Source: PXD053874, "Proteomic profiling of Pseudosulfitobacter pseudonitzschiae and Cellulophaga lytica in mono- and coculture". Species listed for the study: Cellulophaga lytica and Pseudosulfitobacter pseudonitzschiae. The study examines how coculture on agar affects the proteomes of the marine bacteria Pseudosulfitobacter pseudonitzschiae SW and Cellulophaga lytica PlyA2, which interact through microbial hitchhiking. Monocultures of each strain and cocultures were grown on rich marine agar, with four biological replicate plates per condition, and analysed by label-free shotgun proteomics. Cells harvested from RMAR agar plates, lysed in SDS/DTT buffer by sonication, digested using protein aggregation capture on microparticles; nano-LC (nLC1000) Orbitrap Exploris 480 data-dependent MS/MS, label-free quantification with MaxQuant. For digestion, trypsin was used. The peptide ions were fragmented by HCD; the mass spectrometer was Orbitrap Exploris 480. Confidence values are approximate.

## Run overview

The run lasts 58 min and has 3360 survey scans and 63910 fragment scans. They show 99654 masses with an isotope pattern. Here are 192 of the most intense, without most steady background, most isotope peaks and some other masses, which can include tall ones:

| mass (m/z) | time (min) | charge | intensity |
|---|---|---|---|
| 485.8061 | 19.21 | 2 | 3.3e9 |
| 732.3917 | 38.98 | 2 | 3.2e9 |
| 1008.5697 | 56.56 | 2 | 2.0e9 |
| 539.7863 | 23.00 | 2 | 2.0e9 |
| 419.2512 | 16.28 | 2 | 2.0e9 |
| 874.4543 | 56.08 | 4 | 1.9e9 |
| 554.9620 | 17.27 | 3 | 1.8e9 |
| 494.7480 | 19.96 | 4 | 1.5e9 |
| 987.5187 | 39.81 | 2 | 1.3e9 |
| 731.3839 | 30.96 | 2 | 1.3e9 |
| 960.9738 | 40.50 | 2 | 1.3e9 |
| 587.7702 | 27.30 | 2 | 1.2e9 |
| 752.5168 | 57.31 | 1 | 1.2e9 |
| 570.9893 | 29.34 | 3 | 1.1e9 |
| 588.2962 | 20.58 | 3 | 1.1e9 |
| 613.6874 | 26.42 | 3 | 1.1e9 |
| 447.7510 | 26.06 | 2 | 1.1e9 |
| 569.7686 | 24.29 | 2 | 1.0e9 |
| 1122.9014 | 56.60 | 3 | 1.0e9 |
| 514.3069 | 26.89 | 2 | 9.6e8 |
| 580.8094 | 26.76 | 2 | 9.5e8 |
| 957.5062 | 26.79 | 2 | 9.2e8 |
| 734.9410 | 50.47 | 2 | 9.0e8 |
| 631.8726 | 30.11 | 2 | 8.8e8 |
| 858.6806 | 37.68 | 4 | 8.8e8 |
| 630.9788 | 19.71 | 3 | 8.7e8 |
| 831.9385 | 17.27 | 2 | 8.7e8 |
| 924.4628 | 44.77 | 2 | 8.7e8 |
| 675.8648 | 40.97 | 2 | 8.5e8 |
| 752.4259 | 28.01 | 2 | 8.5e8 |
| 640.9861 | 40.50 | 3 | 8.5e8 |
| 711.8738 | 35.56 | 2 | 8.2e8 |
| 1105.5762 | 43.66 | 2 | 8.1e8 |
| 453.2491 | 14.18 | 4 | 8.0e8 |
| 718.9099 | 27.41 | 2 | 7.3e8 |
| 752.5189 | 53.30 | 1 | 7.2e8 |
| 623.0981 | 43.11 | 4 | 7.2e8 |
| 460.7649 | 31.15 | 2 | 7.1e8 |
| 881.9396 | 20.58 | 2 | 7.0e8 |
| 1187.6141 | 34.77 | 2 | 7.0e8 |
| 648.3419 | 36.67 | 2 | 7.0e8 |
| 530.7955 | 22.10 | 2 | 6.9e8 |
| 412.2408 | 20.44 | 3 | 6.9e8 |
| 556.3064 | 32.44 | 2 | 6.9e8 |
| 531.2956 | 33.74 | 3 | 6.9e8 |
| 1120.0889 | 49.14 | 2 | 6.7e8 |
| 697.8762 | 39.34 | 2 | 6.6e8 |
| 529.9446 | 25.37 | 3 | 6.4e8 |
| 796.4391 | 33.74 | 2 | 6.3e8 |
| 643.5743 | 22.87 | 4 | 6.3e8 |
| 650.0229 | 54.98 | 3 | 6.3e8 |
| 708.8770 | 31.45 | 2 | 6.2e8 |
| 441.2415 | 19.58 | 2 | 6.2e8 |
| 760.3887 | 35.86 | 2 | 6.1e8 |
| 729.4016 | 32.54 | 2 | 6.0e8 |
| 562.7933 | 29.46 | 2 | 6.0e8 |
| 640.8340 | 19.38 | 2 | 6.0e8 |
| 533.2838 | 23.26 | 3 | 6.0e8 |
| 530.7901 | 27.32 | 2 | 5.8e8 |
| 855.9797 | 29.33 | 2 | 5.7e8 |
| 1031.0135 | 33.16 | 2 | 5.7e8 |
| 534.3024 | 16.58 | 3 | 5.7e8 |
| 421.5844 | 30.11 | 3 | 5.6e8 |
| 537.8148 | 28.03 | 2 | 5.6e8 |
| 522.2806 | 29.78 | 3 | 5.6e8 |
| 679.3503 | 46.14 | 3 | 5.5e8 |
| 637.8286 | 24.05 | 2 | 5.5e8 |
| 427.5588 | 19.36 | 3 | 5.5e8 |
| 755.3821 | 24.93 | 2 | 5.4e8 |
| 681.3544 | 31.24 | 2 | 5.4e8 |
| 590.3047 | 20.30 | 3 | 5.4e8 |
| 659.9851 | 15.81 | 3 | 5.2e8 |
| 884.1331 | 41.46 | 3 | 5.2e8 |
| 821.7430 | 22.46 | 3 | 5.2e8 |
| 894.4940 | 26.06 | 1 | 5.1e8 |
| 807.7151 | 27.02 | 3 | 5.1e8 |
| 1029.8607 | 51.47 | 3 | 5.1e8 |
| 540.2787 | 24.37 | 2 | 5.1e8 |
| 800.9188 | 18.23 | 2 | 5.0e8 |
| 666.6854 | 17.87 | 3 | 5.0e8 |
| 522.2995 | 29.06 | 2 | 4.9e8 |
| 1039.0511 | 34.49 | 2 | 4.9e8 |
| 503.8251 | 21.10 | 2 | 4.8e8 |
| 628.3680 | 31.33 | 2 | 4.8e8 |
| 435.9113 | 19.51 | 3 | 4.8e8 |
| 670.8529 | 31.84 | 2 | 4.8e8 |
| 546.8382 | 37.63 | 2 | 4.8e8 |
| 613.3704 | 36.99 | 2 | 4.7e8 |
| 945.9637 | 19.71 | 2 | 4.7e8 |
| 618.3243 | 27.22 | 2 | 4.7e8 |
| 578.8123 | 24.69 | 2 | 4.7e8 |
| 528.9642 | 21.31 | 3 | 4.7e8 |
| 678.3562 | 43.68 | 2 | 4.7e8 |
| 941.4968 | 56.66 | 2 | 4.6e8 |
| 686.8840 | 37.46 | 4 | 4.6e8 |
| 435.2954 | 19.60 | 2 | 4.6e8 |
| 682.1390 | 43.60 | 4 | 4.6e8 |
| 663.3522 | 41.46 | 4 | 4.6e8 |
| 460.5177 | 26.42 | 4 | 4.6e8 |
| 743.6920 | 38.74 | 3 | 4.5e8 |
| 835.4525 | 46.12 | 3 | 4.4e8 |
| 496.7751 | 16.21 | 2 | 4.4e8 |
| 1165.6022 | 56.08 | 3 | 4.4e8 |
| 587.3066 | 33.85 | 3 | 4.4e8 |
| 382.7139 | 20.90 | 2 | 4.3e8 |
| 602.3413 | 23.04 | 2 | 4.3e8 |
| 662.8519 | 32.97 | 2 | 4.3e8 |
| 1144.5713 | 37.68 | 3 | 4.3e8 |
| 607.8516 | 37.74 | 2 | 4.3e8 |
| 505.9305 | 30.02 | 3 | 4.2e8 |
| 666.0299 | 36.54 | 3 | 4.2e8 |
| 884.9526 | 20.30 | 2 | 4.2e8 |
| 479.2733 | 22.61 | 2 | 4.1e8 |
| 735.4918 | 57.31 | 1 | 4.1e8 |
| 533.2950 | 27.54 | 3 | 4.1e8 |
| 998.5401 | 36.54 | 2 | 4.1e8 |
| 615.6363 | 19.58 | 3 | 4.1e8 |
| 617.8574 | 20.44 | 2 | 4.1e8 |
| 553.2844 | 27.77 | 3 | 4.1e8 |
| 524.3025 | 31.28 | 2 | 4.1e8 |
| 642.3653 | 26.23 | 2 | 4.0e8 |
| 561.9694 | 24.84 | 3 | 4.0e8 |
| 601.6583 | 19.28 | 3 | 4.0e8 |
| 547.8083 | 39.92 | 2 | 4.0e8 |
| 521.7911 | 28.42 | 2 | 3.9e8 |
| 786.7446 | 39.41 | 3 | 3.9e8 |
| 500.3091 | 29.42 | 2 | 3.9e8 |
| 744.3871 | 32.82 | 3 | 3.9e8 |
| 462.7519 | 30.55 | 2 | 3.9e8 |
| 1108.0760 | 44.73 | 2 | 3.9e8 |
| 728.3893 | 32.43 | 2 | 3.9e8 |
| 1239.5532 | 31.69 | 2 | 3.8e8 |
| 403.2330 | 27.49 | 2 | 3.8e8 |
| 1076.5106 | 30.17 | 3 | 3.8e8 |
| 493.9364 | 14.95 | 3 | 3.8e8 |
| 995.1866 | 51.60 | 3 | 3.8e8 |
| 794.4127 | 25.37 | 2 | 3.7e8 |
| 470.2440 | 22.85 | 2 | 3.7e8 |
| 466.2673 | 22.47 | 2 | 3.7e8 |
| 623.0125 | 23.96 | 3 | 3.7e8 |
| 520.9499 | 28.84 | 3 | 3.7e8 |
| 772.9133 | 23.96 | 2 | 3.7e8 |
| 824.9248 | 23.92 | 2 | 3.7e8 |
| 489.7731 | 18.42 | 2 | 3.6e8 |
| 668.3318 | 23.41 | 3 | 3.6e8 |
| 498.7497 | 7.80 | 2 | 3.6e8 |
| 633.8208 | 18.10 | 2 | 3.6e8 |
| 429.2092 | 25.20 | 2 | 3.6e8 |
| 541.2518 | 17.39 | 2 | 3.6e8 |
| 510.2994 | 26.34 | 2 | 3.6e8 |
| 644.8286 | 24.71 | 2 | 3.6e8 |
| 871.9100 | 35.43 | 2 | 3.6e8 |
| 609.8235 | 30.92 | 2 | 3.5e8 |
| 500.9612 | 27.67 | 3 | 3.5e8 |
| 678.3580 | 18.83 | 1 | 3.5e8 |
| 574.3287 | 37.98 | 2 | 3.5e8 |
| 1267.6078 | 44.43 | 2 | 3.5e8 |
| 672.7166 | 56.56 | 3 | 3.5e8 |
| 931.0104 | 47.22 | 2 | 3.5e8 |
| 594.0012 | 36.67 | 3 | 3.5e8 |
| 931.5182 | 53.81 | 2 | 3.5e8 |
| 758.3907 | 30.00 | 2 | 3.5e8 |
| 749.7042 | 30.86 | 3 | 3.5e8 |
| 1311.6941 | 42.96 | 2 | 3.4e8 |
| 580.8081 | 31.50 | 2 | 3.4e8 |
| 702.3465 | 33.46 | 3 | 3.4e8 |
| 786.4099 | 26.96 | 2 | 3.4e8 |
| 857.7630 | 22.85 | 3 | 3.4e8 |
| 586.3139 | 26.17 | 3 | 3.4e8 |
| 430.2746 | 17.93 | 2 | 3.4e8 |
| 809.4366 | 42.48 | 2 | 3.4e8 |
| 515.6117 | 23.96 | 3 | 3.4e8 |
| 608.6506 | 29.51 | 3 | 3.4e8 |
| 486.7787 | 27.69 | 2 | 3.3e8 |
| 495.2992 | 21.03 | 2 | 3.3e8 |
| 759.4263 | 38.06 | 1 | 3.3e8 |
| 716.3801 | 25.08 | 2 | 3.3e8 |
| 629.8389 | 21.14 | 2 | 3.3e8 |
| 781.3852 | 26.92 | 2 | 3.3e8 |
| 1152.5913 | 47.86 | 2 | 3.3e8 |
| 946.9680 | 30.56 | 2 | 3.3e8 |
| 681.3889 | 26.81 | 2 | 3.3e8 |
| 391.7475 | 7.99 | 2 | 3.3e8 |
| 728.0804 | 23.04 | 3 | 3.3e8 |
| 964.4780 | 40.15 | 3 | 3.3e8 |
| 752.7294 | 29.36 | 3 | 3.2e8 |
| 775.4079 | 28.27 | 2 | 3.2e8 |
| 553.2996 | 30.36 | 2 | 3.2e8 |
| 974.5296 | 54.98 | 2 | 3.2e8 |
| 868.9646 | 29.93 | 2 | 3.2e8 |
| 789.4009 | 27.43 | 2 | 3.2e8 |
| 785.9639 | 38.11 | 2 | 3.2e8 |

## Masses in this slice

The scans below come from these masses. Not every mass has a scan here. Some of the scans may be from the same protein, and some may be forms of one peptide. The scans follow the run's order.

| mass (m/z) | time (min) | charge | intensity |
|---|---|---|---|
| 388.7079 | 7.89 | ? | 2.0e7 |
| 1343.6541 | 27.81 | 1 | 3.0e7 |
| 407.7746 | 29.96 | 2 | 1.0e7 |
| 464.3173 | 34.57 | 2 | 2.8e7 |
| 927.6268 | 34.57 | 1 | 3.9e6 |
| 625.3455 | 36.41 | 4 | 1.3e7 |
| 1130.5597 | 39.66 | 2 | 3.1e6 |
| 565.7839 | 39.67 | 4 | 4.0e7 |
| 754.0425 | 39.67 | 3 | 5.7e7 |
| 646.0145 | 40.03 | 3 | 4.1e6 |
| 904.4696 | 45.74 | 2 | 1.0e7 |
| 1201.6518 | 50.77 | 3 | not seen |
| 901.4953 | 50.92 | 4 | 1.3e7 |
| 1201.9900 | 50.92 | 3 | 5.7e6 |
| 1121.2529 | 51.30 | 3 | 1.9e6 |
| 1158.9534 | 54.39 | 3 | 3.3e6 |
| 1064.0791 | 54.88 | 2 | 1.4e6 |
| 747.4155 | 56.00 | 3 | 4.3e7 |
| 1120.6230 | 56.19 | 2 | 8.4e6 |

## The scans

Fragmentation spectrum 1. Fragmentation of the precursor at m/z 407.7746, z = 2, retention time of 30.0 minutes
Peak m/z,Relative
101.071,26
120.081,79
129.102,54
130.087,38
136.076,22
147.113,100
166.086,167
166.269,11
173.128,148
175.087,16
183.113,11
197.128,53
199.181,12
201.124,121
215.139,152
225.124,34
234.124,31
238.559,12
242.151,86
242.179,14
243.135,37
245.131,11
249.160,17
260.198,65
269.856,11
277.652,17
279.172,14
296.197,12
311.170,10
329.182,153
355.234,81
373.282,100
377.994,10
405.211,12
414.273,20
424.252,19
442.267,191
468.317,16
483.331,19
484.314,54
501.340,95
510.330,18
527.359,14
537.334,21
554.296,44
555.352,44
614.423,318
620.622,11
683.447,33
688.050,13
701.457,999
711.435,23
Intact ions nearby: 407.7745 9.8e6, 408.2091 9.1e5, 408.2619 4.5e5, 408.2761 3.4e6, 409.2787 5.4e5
What it could be:
- ISLQLIK | 0.99
Source protein: Nicotinamide mononucleotide adenylyltransferase (Celly_2735, F0RAI9)
Ions assigned: 101.071 is imm(Q) | 129.102 is y1-H2O | 130.087 is y1-NH3 | 147.113 is y1 | 173.128 is a2 | 183.113 is b2-H2O | 201.124 is b2 | 242.151 is internal LQ | 260.198 is y2 | 296.197 is b3-H2O | 311.170 is internal SLQ-H2O | 329.182 is internal SLQ | 355.234 is internal LQL | 373.282 is y3 | 414.273 is a4 | 424.252 is b4-H2O | 442.267 is b4 | 468.317 is internal LQLI | 483.331 is y4-H2O | 484.314 is y4-NH3 | 501.340 is y4 | 527.359 is a5 | 555.352 is b5 | 614.423 is y5 | 683.447 is y6-H2O | 701.457 is y6

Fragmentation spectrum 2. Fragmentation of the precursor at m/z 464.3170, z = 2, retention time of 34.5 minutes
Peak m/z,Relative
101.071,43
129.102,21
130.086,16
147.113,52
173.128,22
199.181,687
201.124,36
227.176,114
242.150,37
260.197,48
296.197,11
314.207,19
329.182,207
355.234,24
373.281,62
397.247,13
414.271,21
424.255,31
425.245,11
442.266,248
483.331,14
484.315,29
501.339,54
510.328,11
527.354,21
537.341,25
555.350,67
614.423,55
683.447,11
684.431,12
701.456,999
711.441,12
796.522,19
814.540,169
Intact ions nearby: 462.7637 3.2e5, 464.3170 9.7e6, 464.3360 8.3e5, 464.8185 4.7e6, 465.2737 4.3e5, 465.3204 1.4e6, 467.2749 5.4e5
Against scan 1, this peptide measures about 113.08 Da heavier. Recurring here: that scan's y1, y2, y3, y4, y5 and y6. Moved by the same mass: that scan's b2 to 314.207 (b3 here), b4 to 555.350 (b5 here).
What it could be:
- LISLQLIK | 0.99
Source protein: Nicotinamide mononucleotide adenylyltransferase (Celly_2735, F0RAI9)
Ions assigned: 101.071 is imm(Q) | 129.102 is y1-H2O | 130.086 is y1-NH3 | 147.113 is y1 | 173.128 is internal IS-CO | 199.181 is a2 | 201.124 is internal IS | 227.176 is b2 | 242.150 is internal LQ | 260.197 is y2 | 296.197 is b3-H2O | 314.207 is b3 | 329.182 is internal SLQ | 355.234 is internal LQL | 373.281 is y3 | 442.266 is internal ISLQ | 483.331 is y4-H2O | 484.315 is y4-NH3 | 501.339 is y4 | 527.354 is a5 | 537.341 is b5-H2O | 555.350 is b5 | 614.423 is y5 | 683.447 is y6-H2O | 684.431 is y6-NH3 | 701.456 is y6 | 796.522 is y7-H2O | 814.540 is y7

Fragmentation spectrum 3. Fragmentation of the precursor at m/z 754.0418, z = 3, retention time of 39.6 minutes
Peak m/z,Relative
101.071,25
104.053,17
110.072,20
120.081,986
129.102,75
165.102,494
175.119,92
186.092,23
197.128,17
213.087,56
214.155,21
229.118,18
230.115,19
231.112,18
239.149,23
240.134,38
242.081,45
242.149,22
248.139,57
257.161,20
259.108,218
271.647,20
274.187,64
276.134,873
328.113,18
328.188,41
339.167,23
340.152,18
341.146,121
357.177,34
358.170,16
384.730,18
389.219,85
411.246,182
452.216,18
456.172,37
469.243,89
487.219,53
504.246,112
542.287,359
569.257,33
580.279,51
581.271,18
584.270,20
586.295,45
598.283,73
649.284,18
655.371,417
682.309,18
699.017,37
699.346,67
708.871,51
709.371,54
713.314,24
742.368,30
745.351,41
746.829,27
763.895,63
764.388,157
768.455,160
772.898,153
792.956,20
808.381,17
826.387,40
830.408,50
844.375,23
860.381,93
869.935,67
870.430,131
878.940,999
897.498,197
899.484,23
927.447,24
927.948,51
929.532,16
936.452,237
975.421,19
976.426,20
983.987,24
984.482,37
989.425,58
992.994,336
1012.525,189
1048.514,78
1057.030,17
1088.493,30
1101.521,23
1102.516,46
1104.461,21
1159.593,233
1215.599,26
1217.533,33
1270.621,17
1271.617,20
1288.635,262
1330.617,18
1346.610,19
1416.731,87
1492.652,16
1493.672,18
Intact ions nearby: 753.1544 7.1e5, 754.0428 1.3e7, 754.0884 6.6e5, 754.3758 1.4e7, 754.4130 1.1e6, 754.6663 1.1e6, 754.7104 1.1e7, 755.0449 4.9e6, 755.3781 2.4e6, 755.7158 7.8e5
What it could be:
- FQLDPDQKEFDEIIMHVR | 0.99
Source protein: Nicotinamide mononucleotide adenylyltransferase (Celly_2735, F0RAI9)
Ions assigned: 101.071 is imm(Q) | 104.053 is imm(M) | 110.072 is imm(H) | 120.081 is imm(F) | 175.119 is y1 | 213.087 is internal DP | 214.155 is internal QL-CO | 229.118 is internal LD | 242.149 is internal QL | 248.139 is a2 | 257.161 is y2-NH3 | 259.108 is b2-NH3 | 271.647 is y4 2+ | 274.187 is y2 | 276.134 is b2 | 328.113 is internal DPD | 328.188 is y5 2+ | 341.146 is internal PDQ | 357.177 is internal QLD | 384.730 is y6 2+ | 389.219 is b3 | 411.246 is y3 | 456.172 is internal DPDQ | 469.243 is internal PDQK | 487.219 is b4-NH3 | 504.246 is b4 | 542.287 is y4 | 584.270 is b5-NH3 | 598.283 is internal PDQKE | 655.371 is y5 | 682.309 is b11 2+ | 708.871 is y11 2+ | 709.371 is y11 2+ 13C | 745.351 is internal PDQKEF | 746.829 is b12 2+ | 763.895 is y12-H2O 2+ | 764.388 is y12-NH3 2+ | 768.455 is y6 | 772.898 is y12 2+ | 830.408 is y13 2+ | 869.935 is y14-H2O 2+ | 870.430 is y14-NH3 2+ | 878.940 is y14 2+ | 897.498 is y7 | 927.447 is y15-H2O 2+ | 927.948 is y15-H2O 2+ 13C | 936.452 is y15 2+ | 983.987 is y16-H2O 2+ | 984.482 is y16-NH3 2+ | 992.994 is y16 2+ | 1012.525 is y8 | 1048.514 is y17-NH3 2+ | 1057.030 is y17 2+ | 1101.521 is b9 | 1159.593 is y9 | 1270.621 is y10-H2O | 1271.617 is y10-NH3 | 1288.635 is y10 | 1416.731 is y11 | 1492.652 is b12

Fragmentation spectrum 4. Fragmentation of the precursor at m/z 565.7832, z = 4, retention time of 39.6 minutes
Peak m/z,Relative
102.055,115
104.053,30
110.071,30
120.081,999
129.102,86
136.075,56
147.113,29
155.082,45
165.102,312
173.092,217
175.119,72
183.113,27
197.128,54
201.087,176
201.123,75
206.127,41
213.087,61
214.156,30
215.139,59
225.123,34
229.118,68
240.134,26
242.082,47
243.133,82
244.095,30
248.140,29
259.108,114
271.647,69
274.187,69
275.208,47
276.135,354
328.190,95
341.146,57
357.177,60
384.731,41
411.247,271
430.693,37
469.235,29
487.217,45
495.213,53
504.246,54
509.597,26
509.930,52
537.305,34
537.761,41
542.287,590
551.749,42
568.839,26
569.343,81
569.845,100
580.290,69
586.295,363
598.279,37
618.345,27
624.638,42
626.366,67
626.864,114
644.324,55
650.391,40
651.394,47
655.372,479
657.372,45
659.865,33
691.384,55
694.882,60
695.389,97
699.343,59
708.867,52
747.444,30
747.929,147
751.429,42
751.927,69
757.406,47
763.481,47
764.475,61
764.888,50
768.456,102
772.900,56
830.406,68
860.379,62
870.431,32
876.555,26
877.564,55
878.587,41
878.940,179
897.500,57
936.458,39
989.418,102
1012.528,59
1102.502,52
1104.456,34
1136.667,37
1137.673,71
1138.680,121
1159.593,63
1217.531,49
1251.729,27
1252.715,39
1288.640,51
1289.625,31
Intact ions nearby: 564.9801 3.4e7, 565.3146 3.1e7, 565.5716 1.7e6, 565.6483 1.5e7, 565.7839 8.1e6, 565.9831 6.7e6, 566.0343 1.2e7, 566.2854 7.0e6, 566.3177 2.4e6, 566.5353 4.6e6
Same neutral mass as scan 3, at another charge and at about the same time. The peaks in common include that scan's y8, y9, y10, y11 2+, y12 2+, y13 2+, y14 2+ and y15 2+.
What it could be:
- FQLDPDQKEFDEIIMHVR | 0.99
Source protein: Nicotinamide mononucleotide adenylyltransferase (Celly_2735, F0RAI9)
Ions assigned: 102.055 is imm(E) | 104.053 is imm(M) | 110.071 is imm(H) | 120.081 is imm(F) | 175.119 is y1 | 201.123 is internal LD-CO | 206.127 is y3 2+ | 213.087 is internal DP | 215.139 is internal EI-CO | 225.123 is internal EI-H2O | 229.118 is internal LD | 243.133 is internal EI | 244.095 is internal DQ | 248.140 is a2 | 259.108 is b2-NH3 | 271.647 is y4 2+ | 274.187 is y2 | 276.135 is b2 | 328.190 is y5 2+ | 341.146 is internal PDQ | 357.177 is internal QLD | 384.731 is y6 2+ | 411.247 is y3 | 487.217 is b4-NH3 | 504.246 is b4 | 542.287 is y4 | 586.295 is y14 3+ | 624.638 is y15 3+ | 655.372 is y5 | 708.867 is y11 2+ | 751.429 is y6-NH3 | 768.456 is y6 | 772.900 is y12 2+ | 830.406 is y13 2+ | 870.431 is y14-NH3 2+ | 878.940 is y14 2+ | 897.500 is y7 | 936.458 is y15 2+ | 1012.528 is y8 | 1159.593 is y9 | 1288.640 is y10

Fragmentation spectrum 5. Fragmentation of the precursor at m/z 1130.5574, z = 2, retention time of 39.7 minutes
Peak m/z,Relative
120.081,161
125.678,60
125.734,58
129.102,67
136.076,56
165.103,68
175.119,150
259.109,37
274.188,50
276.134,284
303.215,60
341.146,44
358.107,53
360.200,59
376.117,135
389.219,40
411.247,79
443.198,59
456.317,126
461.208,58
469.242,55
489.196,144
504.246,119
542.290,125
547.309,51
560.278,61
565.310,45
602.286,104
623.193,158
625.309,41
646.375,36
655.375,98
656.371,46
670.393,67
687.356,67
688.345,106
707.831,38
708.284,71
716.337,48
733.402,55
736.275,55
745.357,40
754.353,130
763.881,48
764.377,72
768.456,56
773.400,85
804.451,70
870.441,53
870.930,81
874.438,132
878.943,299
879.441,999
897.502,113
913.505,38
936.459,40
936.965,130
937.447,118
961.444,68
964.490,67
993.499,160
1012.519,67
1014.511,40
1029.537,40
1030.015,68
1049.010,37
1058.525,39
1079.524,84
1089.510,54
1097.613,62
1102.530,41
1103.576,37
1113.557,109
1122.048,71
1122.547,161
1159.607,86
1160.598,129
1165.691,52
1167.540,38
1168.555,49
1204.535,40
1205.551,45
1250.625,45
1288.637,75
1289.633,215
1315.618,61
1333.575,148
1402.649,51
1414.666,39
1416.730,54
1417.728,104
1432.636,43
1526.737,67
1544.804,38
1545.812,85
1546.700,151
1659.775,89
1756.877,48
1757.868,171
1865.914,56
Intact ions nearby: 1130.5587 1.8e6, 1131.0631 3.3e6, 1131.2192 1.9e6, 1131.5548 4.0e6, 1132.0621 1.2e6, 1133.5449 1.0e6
The same neutral mass as scan 3, at another charge and at about the same time. Shared peaks include that scan's y6, y7, y8, y9, y10, y11, y14 2+ and y15 2+.
What it could be:
- FQLDPDQKEFDEIIMHVR | 0.99
Source protein: Nicotinamide mononucleotide adenylyltransferase (Celly_2735, F0RAI9)
Ions assigned: 120.081 is imm(F) | 175.119 is y1 | 259.109 is b2-NH3 | 274.188 is y2 | 276.134 is b2 | 341.146 is internal PDQ | 389.219 is b3 | 411.247 is y3 | 469.242 is internal PDQK | 504.246 is b4 | 542.290 is y4 | 655.375 is y5 | 716.337 is b6 | 745.357 is internal PDQKEF | 763.881 is y12-H2O 2+ | 764.377 is y12-NH3 2+ | 768.456 is y6 | 870.441 is y14-NH3 2+ | 878.943 is y14 2+ | 897.502 is y7 | 936.459 is y15 2+ | 1012.519 is y8 | 1122.048 is p-NH3 2+ | 1122.547 is p-NH3 2+ 13C | 1159.607 is y9 | 1288.637 is y10 | 1416.730 is y11 | 1544.804 is y12 | 1756.877 is y14

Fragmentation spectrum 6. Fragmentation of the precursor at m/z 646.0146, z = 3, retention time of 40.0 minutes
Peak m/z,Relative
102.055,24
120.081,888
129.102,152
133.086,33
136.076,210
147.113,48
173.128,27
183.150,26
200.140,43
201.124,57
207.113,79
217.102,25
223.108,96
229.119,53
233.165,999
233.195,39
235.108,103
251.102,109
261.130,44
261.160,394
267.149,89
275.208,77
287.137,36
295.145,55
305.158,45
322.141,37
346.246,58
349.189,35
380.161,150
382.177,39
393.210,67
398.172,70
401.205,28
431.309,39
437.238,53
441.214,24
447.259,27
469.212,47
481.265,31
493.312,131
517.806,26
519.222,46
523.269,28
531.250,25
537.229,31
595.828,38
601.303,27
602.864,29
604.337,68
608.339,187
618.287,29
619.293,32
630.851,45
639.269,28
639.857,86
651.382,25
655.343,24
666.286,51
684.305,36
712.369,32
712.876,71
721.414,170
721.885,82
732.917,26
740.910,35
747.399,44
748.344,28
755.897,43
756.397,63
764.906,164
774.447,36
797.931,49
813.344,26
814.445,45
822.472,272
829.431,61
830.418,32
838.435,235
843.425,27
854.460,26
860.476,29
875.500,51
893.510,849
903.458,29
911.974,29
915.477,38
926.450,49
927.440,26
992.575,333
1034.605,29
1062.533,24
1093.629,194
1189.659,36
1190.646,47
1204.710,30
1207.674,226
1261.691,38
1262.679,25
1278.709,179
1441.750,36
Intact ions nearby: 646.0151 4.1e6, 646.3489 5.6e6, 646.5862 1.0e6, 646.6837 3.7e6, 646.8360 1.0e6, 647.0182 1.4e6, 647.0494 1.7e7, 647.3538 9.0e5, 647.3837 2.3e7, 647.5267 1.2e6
What it could be:
- LFFSYANTVATIDFAKK | 0.99
Source protein: Nicotinamide mononucleotide adenylyltransferase (Celly_2735, F0RAI9)
Ions assigned: 120.081 is imm(F) | 129.102 is y1-H2O | 136.076 is imm(Y) | 147.113 is y1 | 173.128 is internal TV-CO | 200.140 is internal AK | 201.124 is internal TV | 207.113 is internal FS-CO | 223.108 is internal SY-CO | 229.119 is internal ID | 233.165 is a2 | 235.108 is internal FS | 251.102 is internal SY | 261.160 is b2 | 267.149 is internal FF-CO | 275.208 is y2 | 287.137 is internal ANT | 295.145 is internal FF | 322.141 is internal SYA | 346.246 is y3 | 380.161 is internal FSY-H2O | 382.177 is internal FFS | 398.172 is internal FSY | 401.205 is internal ATID | 447.259 is y8 2+ | 469.212 is internal FSYA | 493.312 is y4 | 595.828 is y11-NH3 2+ | 604.337 is y11 2+ | 608.339 is y5 | 630.851 is y12-H2O 2+ | 639.857 is y12 2+ | 712.876 is y13-NH3 2+ | 755.897 is y14-H2O 2+ | 756.397 is y14-NH3 2+ | 764.906 is y14 2+ | 822.472 is y7 | 829.431 is y15-H2O 2+ | 838.435 is y15 2+ | 875.500 is y8-H2O | 893.510 is y8 | 903.458 is y16-NH3 2+ | 911.974 is y16 2+ | 926.450 is b8-H2O | 992.575 is y9 | 1093.629 is y10 | 1189.659 is y11-H2O | 1190.646 is y11-NH3 | 1207.674 is y11 | 1261.691 is y12-NH3 | 1278.709 is y12

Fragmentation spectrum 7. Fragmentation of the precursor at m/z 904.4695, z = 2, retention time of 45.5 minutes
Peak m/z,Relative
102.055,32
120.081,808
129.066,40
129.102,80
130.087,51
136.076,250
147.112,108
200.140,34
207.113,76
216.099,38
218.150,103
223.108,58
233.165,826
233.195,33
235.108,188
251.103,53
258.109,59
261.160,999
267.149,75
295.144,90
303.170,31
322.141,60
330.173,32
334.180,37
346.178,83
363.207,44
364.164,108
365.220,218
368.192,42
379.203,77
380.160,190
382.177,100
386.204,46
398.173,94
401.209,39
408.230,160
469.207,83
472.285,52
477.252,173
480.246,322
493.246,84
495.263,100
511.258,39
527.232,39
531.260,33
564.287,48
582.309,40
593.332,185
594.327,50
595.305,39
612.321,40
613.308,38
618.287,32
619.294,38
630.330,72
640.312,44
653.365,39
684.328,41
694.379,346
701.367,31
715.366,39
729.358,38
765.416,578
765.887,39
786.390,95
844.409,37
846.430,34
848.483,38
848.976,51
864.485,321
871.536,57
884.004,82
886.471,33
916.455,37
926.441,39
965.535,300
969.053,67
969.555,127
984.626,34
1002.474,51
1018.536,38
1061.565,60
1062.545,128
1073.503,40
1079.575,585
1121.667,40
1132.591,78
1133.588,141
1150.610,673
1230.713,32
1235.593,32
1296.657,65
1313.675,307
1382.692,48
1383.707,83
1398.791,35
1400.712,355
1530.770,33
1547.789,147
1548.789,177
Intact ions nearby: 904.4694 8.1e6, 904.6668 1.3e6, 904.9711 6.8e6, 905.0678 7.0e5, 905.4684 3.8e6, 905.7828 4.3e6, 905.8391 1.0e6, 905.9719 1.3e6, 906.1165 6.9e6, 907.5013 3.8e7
Compared with scan 6, the neutral mass is about 128.10 Da lighter. The peaks in common include scan 6's b2 and y1. Moved by the same mass: scan 6's y3 to 218.150 (y2 here), y4 to 365.220 (y3 here), y5 to 480.246 (y4 here), y7 to 694.379 (y6 here), y8 to 765.416 (y7 here).
What it could be:
- LFFSYANTVATIDFAK | 0.99
Source protein: Nicotinamide mononucleotide adenylyltransferase (Celly_2735, F0RAI9)
Ions assigned: 120.081 is imm(F) | 129.102 is y1-H2O | 130.087 is y1-NH3 | 136.076 is imm(Y) | 147.112 is y1 | 200.140 is y2-H2O | 207.113 is internal FS-CO | 216.099 is internal NT | 218.150 is y2 | 223.108 is internal SY-CO | 233.165 is a2 | 235.108 is internal FS | 251.103 is internal SY | 261.160 is b2 | 267.149 is internal FF-CO | 295.144 is internal FF | 322.141 is internal SYA | 364.164 is internal FFS-H2O | 365.220 is y3 | 380.160 is internal FSY-H2O | 382.177 is internal FFS | 386.204 is internal ANTV | 398.173 is internal FSY | 408.230 is b3 | 469.207 is internal FSYA | 477.252 is b4-H2O | 480.246 is y4 | 495.263 is b4 | 593.332 is y5 | 640.312 is b5-H2O | 694.379 is y6 | 701.367 is a6 | 729.358 is b6 | 765.416 is y7 | 765.887 is y14-NH3 2+ | 864.485 is y8 | 926.441 is b8-H2O | 965.535 is y9 | 1061.565 is y10-H2O | 1062.545 is y10-NH3 | 1079.575 is y10 | 1132.591 is y11-H2O | 1133.588 is y11-NH3 | 1150.610 is y11 | 1296.657 is y12-NH3 | 1313.675 is y12 | 1382.692 is y13-H2O | 1400.712 is y13 | 1530.770 is y14-NH3 | 1547.789 is y14 | 1548.789 is y14 13C

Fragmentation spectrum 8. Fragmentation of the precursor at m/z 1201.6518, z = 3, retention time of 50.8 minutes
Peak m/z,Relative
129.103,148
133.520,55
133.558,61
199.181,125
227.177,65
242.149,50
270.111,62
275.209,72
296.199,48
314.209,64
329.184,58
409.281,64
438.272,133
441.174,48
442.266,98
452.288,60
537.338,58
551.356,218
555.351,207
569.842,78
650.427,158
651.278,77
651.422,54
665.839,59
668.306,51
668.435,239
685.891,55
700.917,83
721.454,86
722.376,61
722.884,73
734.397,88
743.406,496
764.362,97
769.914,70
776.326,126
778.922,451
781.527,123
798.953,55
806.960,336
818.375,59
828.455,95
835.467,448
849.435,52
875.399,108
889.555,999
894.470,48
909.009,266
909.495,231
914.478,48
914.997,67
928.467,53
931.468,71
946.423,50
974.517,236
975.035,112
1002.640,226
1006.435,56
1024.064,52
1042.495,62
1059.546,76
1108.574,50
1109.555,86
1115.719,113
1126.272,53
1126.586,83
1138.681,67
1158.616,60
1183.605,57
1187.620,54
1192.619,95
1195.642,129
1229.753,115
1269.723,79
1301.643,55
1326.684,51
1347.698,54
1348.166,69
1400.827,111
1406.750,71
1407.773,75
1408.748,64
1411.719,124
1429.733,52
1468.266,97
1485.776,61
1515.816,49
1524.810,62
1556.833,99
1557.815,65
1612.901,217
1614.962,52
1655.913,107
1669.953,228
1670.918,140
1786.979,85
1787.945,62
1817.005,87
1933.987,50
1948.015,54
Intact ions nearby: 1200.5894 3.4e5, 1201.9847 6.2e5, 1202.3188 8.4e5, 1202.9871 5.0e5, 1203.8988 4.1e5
Relative to scan 2, the neutral mass is about 2675.31 Da heavier. The peaks in common include that scan's b2, b3 and b5.
What it could be:
- LISLQLIKNDMTDAVMFGPDGNNLLPAAVLYKK | 0.99
Source protein: Nicotinamide mononucleotide adenylyltransferase (Celly_2735, F0RAI9)
Ions assigned: 129.103 is y1-H2O | 199.181 is a2 | 227.177 is b2 | 242.149 is internal LQ | 270.111 is internal GPD | 275.209 is y2 | 296.199 is b3-H2O | 314.209 is b3 | 329.184 is internal SLQ | 409.281 is b4-H2O | 438.272 is y3 | 442.266 is internal ISLQ | 452.288 is internal PAAVL | 537.338 is b5-H2O | 551.356 is y4 | 555.351 is b5 | 569.842 is b10 2+ | 650.427 is y5 | 668.435 is b6 | 685.891 is b12 2+ | 700.917 is y13 2+ | 721.454 is y6 | 734.397 is b13-H2O 2+ | 743.406 is b13 2+ | 769.914 is b14-H2O 2+ | 778.922 is b14 2+ | 781.527 is b7 | 806.960 is y15 2+ | 828.455 is b15 2+ | 835.467 is y16 2+ | 889.555 is y8 | 909.009 is y17 2+ | 974.517 is y18 2+ | 1002.640 is y9 | 1024.064 is y19 2+ | 1108.574 is y21-NH3 2+ | 1115.719 is y10 | 1138.681 is b10 | 1158.616 is y22-H2O 2+ | 1195.642 is p-H2O 3+ | 1229.753 is y11 | 1269.723 is b11 | 1400.827 is y13 | 1411.719 is y26 2+ | 1468.266 is y27 2+ | 1485.776 is b13 | 1515.816 is y28-H2O 2+ | 1524.810 is y28 2+ | 1556.833 is b14 | 1612.901 is y15 | 1655.913 is b15 | 1669.953 is y16 | 1786.979 is b16 | 1817.005 is y17 | 1933.987 is b17 | 1948.015 is y18

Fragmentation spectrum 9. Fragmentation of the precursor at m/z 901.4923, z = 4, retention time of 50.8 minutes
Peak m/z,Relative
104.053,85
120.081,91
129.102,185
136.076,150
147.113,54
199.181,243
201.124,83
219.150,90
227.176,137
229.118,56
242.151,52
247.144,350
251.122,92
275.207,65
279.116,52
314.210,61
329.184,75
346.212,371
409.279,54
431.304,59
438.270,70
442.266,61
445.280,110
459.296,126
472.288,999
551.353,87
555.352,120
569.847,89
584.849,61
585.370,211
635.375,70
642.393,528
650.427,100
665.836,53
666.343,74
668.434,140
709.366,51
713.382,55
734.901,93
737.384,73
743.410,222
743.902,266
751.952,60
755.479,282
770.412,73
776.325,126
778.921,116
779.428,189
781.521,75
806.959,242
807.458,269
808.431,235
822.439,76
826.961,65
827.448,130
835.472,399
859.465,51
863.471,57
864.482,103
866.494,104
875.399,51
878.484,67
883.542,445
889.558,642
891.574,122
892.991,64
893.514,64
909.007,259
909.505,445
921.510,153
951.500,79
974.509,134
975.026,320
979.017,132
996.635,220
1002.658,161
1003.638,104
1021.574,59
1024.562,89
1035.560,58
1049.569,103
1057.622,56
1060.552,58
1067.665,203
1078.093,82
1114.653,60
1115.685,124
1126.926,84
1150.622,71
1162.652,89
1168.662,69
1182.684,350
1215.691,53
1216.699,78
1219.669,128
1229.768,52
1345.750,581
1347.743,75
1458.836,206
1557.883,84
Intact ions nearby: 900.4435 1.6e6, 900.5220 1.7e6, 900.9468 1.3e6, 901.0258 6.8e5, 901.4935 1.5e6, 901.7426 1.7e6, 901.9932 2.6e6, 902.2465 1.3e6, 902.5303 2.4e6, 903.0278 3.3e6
The same neutral mass as scan 8, in a different charge state and at about the same time. Shared peaks include scan 8's y4, y5, y8, y11, y15 2+, y16 2+, y17 2+ and y18 2+.
What it could be:
- LISLQLIKNDMTDAVMFGPDGNNLLPAAVLYKK | 0.99
Source protein: Nicotinamide mononucleotide adenylyltransferase (Celly_2735, F0RAI9)
Ions assigned: 104.053 is imm(M) | 120.081 is imm(F) | 129.102 is y1-H2O | 136.076 is imm(Y) | 147.113 is y1 | 199.181 is a2 | 227.176 is b2 | 242.151 is internal AAV | 275.207 is y2 | 314.210 is b3 | 409.279 is b4-H2O | 438.270 is y3 | 445.280 is y8 2+ | 551.353 is y4 | 555.352 is b5 | 569.847 is b10 2+ | 635.375 is b11 2+ | 650.427 is y5 | 668.434 is b6 | 734.901 is b13-NH3 2+ | 743.410 is b13 2+ | 770.412 is b14-NH3 2+ | 778.921 is b14 2+ | 779.428 is b14 2+ 13C | 781.521 is b7 | 806.959 is y15 2+ | 807.458 is y15 2+ 13C | 822.439 is y23 3+ | 826.961 is y16-NH3 2+ | 835.472 is y16 2+ | 889.558 is y8 | 909.007 is y17 2+ | 909.505 is y17 2+ 13C | 974.509 is y18 2+ | 1035.560 is b19-H2O 2+ | 1229.768 is y11
Likely also present: NTLITAAEIGVLSAVGAAK [z=2] - 329.184 is b3 | 346.212 is y4 | 442.266 is b4 | 1114.653 is y12

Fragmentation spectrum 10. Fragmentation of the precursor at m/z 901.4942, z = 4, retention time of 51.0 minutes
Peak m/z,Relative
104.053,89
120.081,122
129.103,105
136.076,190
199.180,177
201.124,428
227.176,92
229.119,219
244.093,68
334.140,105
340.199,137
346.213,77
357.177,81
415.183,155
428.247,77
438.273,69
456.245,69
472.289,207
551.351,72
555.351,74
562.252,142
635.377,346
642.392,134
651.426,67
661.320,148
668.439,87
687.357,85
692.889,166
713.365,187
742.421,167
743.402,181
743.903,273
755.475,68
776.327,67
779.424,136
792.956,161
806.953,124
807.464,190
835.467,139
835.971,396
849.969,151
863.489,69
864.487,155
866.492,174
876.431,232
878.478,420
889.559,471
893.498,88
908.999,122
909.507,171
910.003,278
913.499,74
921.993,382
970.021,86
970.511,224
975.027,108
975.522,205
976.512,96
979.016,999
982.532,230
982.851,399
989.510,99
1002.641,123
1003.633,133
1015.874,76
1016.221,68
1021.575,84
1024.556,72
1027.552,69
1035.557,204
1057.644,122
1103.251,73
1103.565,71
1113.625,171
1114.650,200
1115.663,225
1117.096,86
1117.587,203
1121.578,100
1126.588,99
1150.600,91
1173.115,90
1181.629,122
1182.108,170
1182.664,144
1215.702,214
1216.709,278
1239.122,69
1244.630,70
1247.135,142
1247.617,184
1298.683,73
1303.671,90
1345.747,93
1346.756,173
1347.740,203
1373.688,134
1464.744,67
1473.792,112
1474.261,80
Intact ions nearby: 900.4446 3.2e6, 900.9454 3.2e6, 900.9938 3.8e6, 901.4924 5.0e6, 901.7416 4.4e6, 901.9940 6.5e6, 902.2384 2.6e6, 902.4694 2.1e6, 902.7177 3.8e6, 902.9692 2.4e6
Same precursor as scan 9 and at about the same time. Shared peaks include that scan's b11 2+, b13 2+, y3, y4, y8, y15 2+, y16 2+ and y17 2+.
What it could be:
- LISLQLIKNDMTDAVMFGPDGNNLLPAAVLYKK | 0.90
Source protein: Nicotinamide mononucleotide adenylyltransferase (Celly_2735, F0RAI9)
Ions assigned: 104.053 is imm(M) | 120.081 is imm(F) | 129.103 is y1-H2O | 136.076 is imm(Y) | 199.180 is a2 | 227.176 is b2 | 438.273 is y3 | 551.351 is y4 | 555.351 is b5 | 635.377 is b11 2+ | 668.439 is b6 | 743.402 is b13 2+ | 743.903 is b13 2+ 13C | 806.953 is y15 2+ | 835.467 is y16 2+ | 889.559 is y8 | 908.999 is y17 2+ | 909.507 is y17 2+ 13C | 910.003 is y17 2+ 13C2 | 1002.641 is y9 | 1035.557 is b19-H2O 2+ | 1117.096 is y21 2+ | 1121.578 is b21-H2O 2+ | 1244.630 is b23 2+
Likely also present: DIADFVPNKIMEYINSGNTVDAVNFPSIRLPR [z=4] - 229.119 is b2 | 415.183 is b4 | 562.252 is b5 | 661.320 is b6 | 1373.688 is b12

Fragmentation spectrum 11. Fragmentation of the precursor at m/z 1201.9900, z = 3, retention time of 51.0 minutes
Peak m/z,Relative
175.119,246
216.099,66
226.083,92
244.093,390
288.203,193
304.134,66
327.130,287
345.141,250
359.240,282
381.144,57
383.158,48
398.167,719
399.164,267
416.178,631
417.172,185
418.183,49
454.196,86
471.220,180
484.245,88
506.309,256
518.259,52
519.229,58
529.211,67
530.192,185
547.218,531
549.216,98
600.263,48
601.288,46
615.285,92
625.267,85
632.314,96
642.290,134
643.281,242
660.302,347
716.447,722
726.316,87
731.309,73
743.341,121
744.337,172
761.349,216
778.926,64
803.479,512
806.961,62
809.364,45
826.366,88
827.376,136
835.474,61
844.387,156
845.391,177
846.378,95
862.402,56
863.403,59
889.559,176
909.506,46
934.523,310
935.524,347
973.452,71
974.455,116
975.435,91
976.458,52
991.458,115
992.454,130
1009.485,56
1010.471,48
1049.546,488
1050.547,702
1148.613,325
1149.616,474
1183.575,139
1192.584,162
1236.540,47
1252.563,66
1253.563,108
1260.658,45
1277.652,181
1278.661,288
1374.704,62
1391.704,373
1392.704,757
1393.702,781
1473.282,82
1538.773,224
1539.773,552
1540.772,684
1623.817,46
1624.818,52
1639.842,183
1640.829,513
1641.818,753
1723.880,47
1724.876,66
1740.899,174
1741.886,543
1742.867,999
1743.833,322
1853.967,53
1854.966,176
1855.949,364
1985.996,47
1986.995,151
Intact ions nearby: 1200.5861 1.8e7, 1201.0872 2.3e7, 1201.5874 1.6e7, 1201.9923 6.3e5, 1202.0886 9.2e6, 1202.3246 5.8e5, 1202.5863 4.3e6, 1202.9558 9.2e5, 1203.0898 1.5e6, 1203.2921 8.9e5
What it could be:
- KHPVLQEAFATHQNTLPLYNLRMGNLSAAVIR selected as M+1 | 0.60
- another sequence or form | 0.40
Ions assigned: 175.119 is y1 | 288.203 is y2

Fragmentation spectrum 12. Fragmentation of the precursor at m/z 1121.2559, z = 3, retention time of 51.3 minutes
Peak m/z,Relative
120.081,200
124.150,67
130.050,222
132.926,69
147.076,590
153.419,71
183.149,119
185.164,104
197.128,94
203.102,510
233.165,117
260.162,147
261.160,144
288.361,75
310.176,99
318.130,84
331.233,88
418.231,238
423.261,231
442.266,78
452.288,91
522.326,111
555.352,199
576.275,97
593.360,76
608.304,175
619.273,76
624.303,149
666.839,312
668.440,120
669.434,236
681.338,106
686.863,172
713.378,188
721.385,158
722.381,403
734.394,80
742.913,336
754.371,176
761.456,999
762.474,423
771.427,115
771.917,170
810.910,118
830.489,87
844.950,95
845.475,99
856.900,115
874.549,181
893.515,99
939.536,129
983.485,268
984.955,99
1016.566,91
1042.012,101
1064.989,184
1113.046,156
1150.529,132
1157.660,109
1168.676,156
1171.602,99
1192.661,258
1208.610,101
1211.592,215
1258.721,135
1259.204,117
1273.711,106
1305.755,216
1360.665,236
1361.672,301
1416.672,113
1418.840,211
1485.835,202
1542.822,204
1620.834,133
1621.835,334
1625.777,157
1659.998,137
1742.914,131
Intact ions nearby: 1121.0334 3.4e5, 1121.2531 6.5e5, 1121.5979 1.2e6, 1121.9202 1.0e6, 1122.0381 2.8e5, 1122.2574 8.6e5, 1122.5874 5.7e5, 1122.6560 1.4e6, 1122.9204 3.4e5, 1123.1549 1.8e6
Against scan 8, the neutral mass is about 241.19 Da lighter. Moved by the same mass: that scan's y4 to 310.176 (y2 here), y9 to 761.456 (y7 here), y10 to 874.549 (y8 here).
What it could be:
- ISLQLIKNDMTDAVMFGPDGNNLLPAAVLYK | 0.99
Source protein: Nicotinamide mononucleotide adenylyltransferase (Celly_2735, F0RAI9)
Ions assigned: 120.081 is imm(F) | 147.076 is y2-NH3 2+ | 310.176 is y2 | 423.261 is y3 | 442.266 is b4 | 452.288 is internal PAAVL | 522.326 is y4 | 555.352 is b5 | 593.360 is y5 | 668.440 is b6 | 686.863 is b12 2+ | 713.378 is b13-H2O 2+ | 722.381 is b13 2+ | 734.394 is y14-NH3 2+ | 742.913 is y14 2+ | 761.456 is y7 | 771.427 is y15 2+ | 771.917 is b14 2+ | 844.950 is y16 2+ | 874.549 is y8 | 1542.822 is b14

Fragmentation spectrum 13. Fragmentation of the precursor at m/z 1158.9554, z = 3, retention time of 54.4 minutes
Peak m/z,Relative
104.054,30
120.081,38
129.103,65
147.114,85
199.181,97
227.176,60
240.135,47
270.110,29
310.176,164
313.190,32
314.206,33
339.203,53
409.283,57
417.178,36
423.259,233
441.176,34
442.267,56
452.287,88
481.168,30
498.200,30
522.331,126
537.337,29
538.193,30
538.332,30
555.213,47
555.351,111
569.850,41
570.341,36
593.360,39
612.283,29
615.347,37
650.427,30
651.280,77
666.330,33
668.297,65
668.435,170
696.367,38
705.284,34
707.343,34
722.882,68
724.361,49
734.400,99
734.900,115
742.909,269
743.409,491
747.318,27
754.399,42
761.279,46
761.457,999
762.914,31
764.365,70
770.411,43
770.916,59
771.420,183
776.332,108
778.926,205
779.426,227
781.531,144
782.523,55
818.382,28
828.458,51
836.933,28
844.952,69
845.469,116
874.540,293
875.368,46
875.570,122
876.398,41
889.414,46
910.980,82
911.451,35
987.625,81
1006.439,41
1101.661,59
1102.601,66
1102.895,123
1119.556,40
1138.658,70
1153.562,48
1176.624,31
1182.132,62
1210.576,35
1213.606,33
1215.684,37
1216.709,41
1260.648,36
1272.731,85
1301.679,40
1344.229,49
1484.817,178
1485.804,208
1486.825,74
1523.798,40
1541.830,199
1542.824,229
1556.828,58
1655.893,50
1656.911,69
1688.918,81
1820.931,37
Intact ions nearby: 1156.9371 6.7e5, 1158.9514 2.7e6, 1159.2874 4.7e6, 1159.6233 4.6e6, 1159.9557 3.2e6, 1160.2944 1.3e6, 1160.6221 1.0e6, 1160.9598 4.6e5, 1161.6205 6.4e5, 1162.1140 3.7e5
Against scan 12, this peptide measures about 113.10 Da heavier. Recurring here: scan 12's y3, y4, y5, y7, y8, y14 2+, y15 2+ and y16 2+. Shifted by that mass, divided by the ion's charge: scan 12's b5 to 668.435 (b6 here), b6 to 781.531 (b7 here), b12 2+ to 743.409 (b13 2+ here), b13 2+ to 778.926 (b14 2+ here), b14 to 1655.893 (b15 here).
What it could be:
- LISLQLIKNDMTDAVMFGPDGNNLLPAAVLYK | 0.99
Source protein: Nicotinamide mononucleotide adenylyltransferase (Celly_2735, F0RAI9)
Ions assigned: 104.054 is imm(M) | 120.081 is imm(F) | 129.103 is y1-H2O | 147.114 is y1 | 199.181 is a2 | 227.176 is b2 | 240.135 is internal PAA | 270.110 is internal GPD | 310.176 is y2 | 314.206 is b3 | 339.203 is internal PAAV | 409.283 is b4-H2O | 417.178 is internal DAVM | 423.259 is y3 | 442.267 is internal ISLQ | 452.287 is internal PAAVL | 522.331 is y4 | 537.337 is b5-H2O | 538.332 is b5-NH3 | 555.351 is b5 | 569.850 is b10 2+ | 593.360 is y5 | 615.347 is internal PAAVLY | 650.427 is b6-H2O | 668.435 is b6 | 734.400 is b13-H2O 2+ | 734.900 is b13-NH3 2+ | 742.909 is y14 2+ | 743.409 is b13 2+ | 761.457 is y7 | 762.914 is y15-NH3 2+ | 770.411 is b14-NH3 2+ | 770.916 is b14-NH3 2+ 13C | 771.420 is y15 2+ | 778.926 is b14 2+ | 779.426 is b14 2+ 13C | 781.531 is b7 | 828.458 is b15 2+ | 844.952 is y16 2+ | 874.540 is y8 | 987.625 is y9 | 1101.661 is y10 | 1272.731 is y12 | 1484.817 is y14 | 1485.804 is b13 | 1523.798 is y15-H2O | 1541.830 is y15 | 1542.824 is y15 13C | 1556.828 is b14 | 1655.893 is b15 | 1688.918 is y16

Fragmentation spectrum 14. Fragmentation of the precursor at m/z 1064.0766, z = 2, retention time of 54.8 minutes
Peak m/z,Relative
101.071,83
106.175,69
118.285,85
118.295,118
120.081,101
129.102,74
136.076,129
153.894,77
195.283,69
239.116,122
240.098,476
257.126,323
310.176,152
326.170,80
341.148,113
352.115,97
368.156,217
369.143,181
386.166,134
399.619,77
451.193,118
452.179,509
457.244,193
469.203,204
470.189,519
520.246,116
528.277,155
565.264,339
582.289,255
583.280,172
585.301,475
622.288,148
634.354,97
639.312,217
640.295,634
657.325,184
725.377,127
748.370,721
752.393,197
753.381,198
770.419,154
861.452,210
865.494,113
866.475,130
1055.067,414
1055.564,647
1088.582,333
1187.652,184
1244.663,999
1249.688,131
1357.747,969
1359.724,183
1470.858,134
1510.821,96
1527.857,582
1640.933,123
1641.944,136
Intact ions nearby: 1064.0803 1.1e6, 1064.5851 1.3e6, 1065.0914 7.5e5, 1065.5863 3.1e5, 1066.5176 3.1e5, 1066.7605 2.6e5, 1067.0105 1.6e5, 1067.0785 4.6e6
What it could be:
- QQETLGILGVNLIYGAFYK | 0.99
Source protein: Nicotinamide mononucleotide adenylyltransferase (Celly_2735, F0RAI9)
Ions assigned: 101.071 is a1 | 120.081 is imm(F) | 129.102 is y1-H2O | 136.076 is imm(Y) | 239.116 is b2-H2O | 240.098 is b2-NH3 | 257.126 is b2 | 310.176 is y2 | 368.156 is b3-H2O | 369.143 is b3-NH3 | 386.166 is b3 | 457.244 is y3 | 469.203 is b4-H2O | 470.189 is b4-NH3 | 528.277 is y4 | 582.289 is b5-H2O | 583.280 is b5-NH3 | 585.301 is y5 | 639.312 is b6-H2O | 640.295 is b6-NH3 | 657.325 is b6 | 748.370 is y6 | 752.393 is b7-H2O | 753.381 is b7-NH3 | 770.419 is b7 | 861.452 is y7 | 865.494 is b8-H2O | 866.475 is b8-NH3 | 1055.067 is p-H2O 2+ | 1055.564 is p-NH3 2+ | 1088.582 is y9 | 1187.652 is y10 | 1244.663 is y11 | 1249.688 is b12-NH3 | 1357.747 is y12 | 1470.858 is y13 | 1510.821 is y14-NH3 | 1527.857 is y14 | 1640.933 is y15 | 1641.944 is y15 13C

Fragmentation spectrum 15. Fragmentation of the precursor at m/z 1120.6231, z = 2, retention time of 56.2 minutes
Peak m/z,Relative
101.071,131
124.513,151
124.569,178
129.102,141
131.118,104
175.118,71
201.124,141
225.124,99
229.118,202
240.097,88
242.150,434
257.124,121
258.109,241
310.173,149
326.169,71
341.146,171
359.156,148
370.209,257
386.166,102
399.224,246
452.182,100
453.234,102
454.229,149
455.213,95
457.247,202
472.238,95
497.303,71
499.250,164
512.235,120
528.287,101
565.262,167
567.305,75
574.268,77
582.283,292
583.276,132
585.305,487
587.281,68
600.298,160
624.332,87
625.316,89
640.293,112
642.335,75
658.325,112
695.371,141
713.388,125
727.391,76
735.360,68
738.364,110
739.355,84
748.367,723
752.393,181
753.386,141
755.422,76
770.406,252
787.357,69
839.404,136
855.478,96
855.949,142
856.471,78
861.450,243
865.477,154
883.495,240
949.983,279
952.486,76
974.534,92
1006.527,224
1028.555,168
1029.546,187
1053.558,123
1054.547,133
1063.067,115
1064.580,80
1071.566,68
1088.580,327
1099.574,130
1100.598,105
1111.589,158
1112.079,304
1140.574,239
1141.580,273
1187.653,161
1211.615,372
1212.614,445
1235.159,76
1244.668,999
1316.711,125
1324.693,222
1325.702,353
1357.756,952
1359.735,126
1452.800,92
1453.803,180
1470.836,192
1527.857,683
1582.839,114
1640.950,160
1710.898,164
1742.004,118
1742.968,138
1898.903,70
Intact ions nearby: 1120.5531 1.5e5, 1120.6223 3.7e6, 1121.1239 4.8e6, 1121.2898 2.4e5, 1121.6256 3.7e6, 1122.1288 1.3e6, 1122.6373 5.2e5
Against scan 14, the neutral mass is about 113.09 Da heavier. Recurring here: that scan's y7, y9, y10, y11, y12, y13, y14 and y15. Shifted by that mass: scan 14's b2 to 370.209 (b3 here), b3 to 499.250 (b4 here), b6 to 770.406 (b7 here), b7 to 883.495 (b8 here).
What it could be:
- LQQETLGILGVNLIYGAFYK | 0.99
Source protein: Nicotinamide mononucleotide adenylyltransferase (Celly_2735, F0RAI9)
Ions assigned: 101.071 is imm(Q) | 129.102 is y1-H2O | 225.124 is b2-NH3 | 240.097 is internal QE-H2O | 242.150 is b2 | 257.124 is internal QQ | 258.109 is internal QE | 310.173 is y2 | 341.146 is internal QET-H2O | 359.156 is internal QET | 370.209 is b3 | 386.166 is internal QQE | 457.247 is y3 | 472.238 is internal QETL | 499.250 is b4 | 528.287 is y4 | 582.283 is b5-H2O | 583.276 is b5-NH3 | 585.305 is y5 | 600.298 is b5 | 695.371 is b6-H2O | 713.388 is b6 | 748.367 is y6 | 752.393 is b7-H2O | 753.386 is b7-NH3 | 770.406 is b7 | 861.450 is y7 | 865.477 is b8-H2O | 883.495 is b8 | 974.534 is y8 | 1071.566 is y9-NH3 | 1088.580 is y9 | 1187.653 is y10 | 1244.668 is y11 | 1357.756 is y12 | 1453.803 is y13-NH3 | 1470.836 is y13 | 1527.857 is y14 | 1640.950 is y15 | 1742.004 is y16

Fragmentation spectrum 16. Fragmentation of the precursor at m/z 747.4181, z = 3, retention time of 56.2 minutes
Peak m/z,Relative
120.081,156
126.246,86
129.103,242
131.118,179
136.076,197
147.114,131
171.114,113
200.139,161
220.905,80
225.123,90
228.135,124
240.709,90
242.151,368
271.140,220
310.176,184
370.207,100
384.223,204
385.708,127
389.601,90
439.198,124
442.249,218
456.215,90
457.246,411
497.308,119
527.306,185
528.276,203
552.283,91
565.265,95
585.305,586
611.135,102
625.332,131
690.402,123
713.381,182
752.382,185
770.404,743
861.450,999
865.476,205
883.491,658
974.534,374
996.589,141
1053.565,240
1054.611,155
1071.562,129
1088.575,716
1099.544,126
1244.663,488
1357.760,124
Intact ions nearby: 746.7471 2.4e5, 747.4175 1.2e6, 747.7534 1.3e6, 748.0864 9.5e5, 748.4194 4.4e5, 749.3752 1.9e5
The same neutral mass as scan 15, at another charge and at about the same time. Shared peaks include scan 15's y3, y4, y5, y7, y8, y9, y11 and y12.
What it could be:
- LQQETLGILGVNLIYGAFYK | 0.99
Source protein: Nicotinamide mononucleotide adenylyltransferase (Celly_2735, F0RAI9)
Ions assigned: 120.081 is imm(F) | 129.103 is y1-H2O | 136.076 is imm(Y) | 147.114 is y1 | 171.114 is internal LG | 200.139 is internal NL-CO | 225.123 is b2-NH3 | 228.135 is internal NL | 242.151 is b2 | 271.140 is internal GVN | 310.176 is y2 | 370.207 is b3 | 384.223 is internal LGVN | 439.198 is internal YGAF | 457.246 is y3 | 528.276 is y4 | 585.305 is y5 | 713.381 is b6 | 752.382 is b7-H2O | 770.404 is b7 | 861.450 is y7 | 865.476 is b8-H2O | 883.491 is b8 | 974.534 is y8 | 996.589 is b9 | 1071.562 is y9-NH3 | 1088.575 is y9 | 1244.663 is y11 | 1357.760 is y12

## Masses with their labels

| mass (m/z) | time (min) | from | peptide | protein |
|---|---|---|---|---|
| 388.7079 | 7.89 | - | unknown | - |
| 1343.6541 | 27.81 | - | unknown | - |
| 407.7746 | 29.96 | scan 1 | ISLQLIK | Nicotinamide mononucleotide adenylyltransferase (F0RAI9) |
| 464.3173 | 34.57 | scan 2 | LISLQLIK | Nicotinamide mononucleotide adenylyltransferase (F0RAI9) |
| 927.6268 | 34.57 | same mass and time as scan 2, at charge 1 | LISLQLIK | Nicotinamide mononucleotide adenylyltransferase (F0RAI9) |
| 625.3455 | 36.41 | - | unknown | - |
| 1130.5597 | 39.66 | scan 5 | FQLDPDQKEFDEIIMHVR | Nicotinamide mononucleotide adenylyltransferase (F0RAI9) |
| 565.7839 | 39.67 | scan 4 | FQLDPDQKEFDEIIMHVR | Nicotinamide mononucleotide adenylyltransferase (F0RAI9) |
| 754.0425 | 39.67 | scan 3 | FQLDPDQKEFDEIIMHVR | Nicotinamide mononucleotide adenylyltransferase (F0RAI9) |
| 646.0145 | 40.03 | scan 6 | LFFSYANTVATIDFAKK | Nicotinamide mononucleotide adenylyltransferase (F0RAI9) |
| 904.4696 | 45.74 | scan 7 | LFFSYANTVATIDFAK | Nicotinamide mononucleotide adenylyltransferase (F0RAI9) |
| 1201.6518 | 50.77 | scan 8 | LISLQLIKNDMTDAVMFGPDGNNLLPAAVLYKK | Nicotinamide mononucleotide adenylyltransferase (F0RAI9) |
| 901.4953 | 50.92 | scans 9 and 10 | LISLQLIKNDMTDAVMFGPDGNNLLPAAVLYKK | Nicotinamide mononucleotide adenylyltransferase (F0RAI9) |
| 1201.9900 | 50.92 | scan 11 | KHPVLQEAFATHQNTLPLYNLRMGNLSAAVIR selected as M+1 (uncertain) | - |
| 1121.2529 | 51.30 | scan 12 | ISLQLIKNDMTDAVMFGPDGNNLLPAAVLYK | Nicotinamide mononucleotide adenylyltransferase (F0RAI9) |
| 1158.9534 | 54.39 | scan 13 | LISLQLIKNDMTDAVMFGPDGNNLLPAAVLYK | Nicotinamide mononucleotide adenylyltransferase (F0RAI9) |
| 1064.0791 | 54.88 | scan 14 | QQETLGILGVNLIYGAFYK | Nicotinamide mononucleotide adenylyltransferase (F0RAI9) |
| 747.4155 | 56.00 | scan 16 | LQQETLGILGVNLIYGAFYK | Nicotinamide mononucleotide adenylyltransferase (F0RAI9) |
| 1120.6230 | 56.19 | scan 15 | LQQETLGILGVNLIYGAFYK | Nicotinamide mononucleotide adenylyltransferase (F0RAI9) |

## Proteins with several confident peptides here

- Scans 1, 2, 3, 4, 5, 6, 7, 8, 9, 10, 12, 13, 14, 15 and 16: 10 peptides of Nicotinamide mononucleotide adenylyltransferase (Celly_2735, F0RAI9). These scans cover residues 111-127, 138-155, 163-182 and 221-253 of its 481 residues.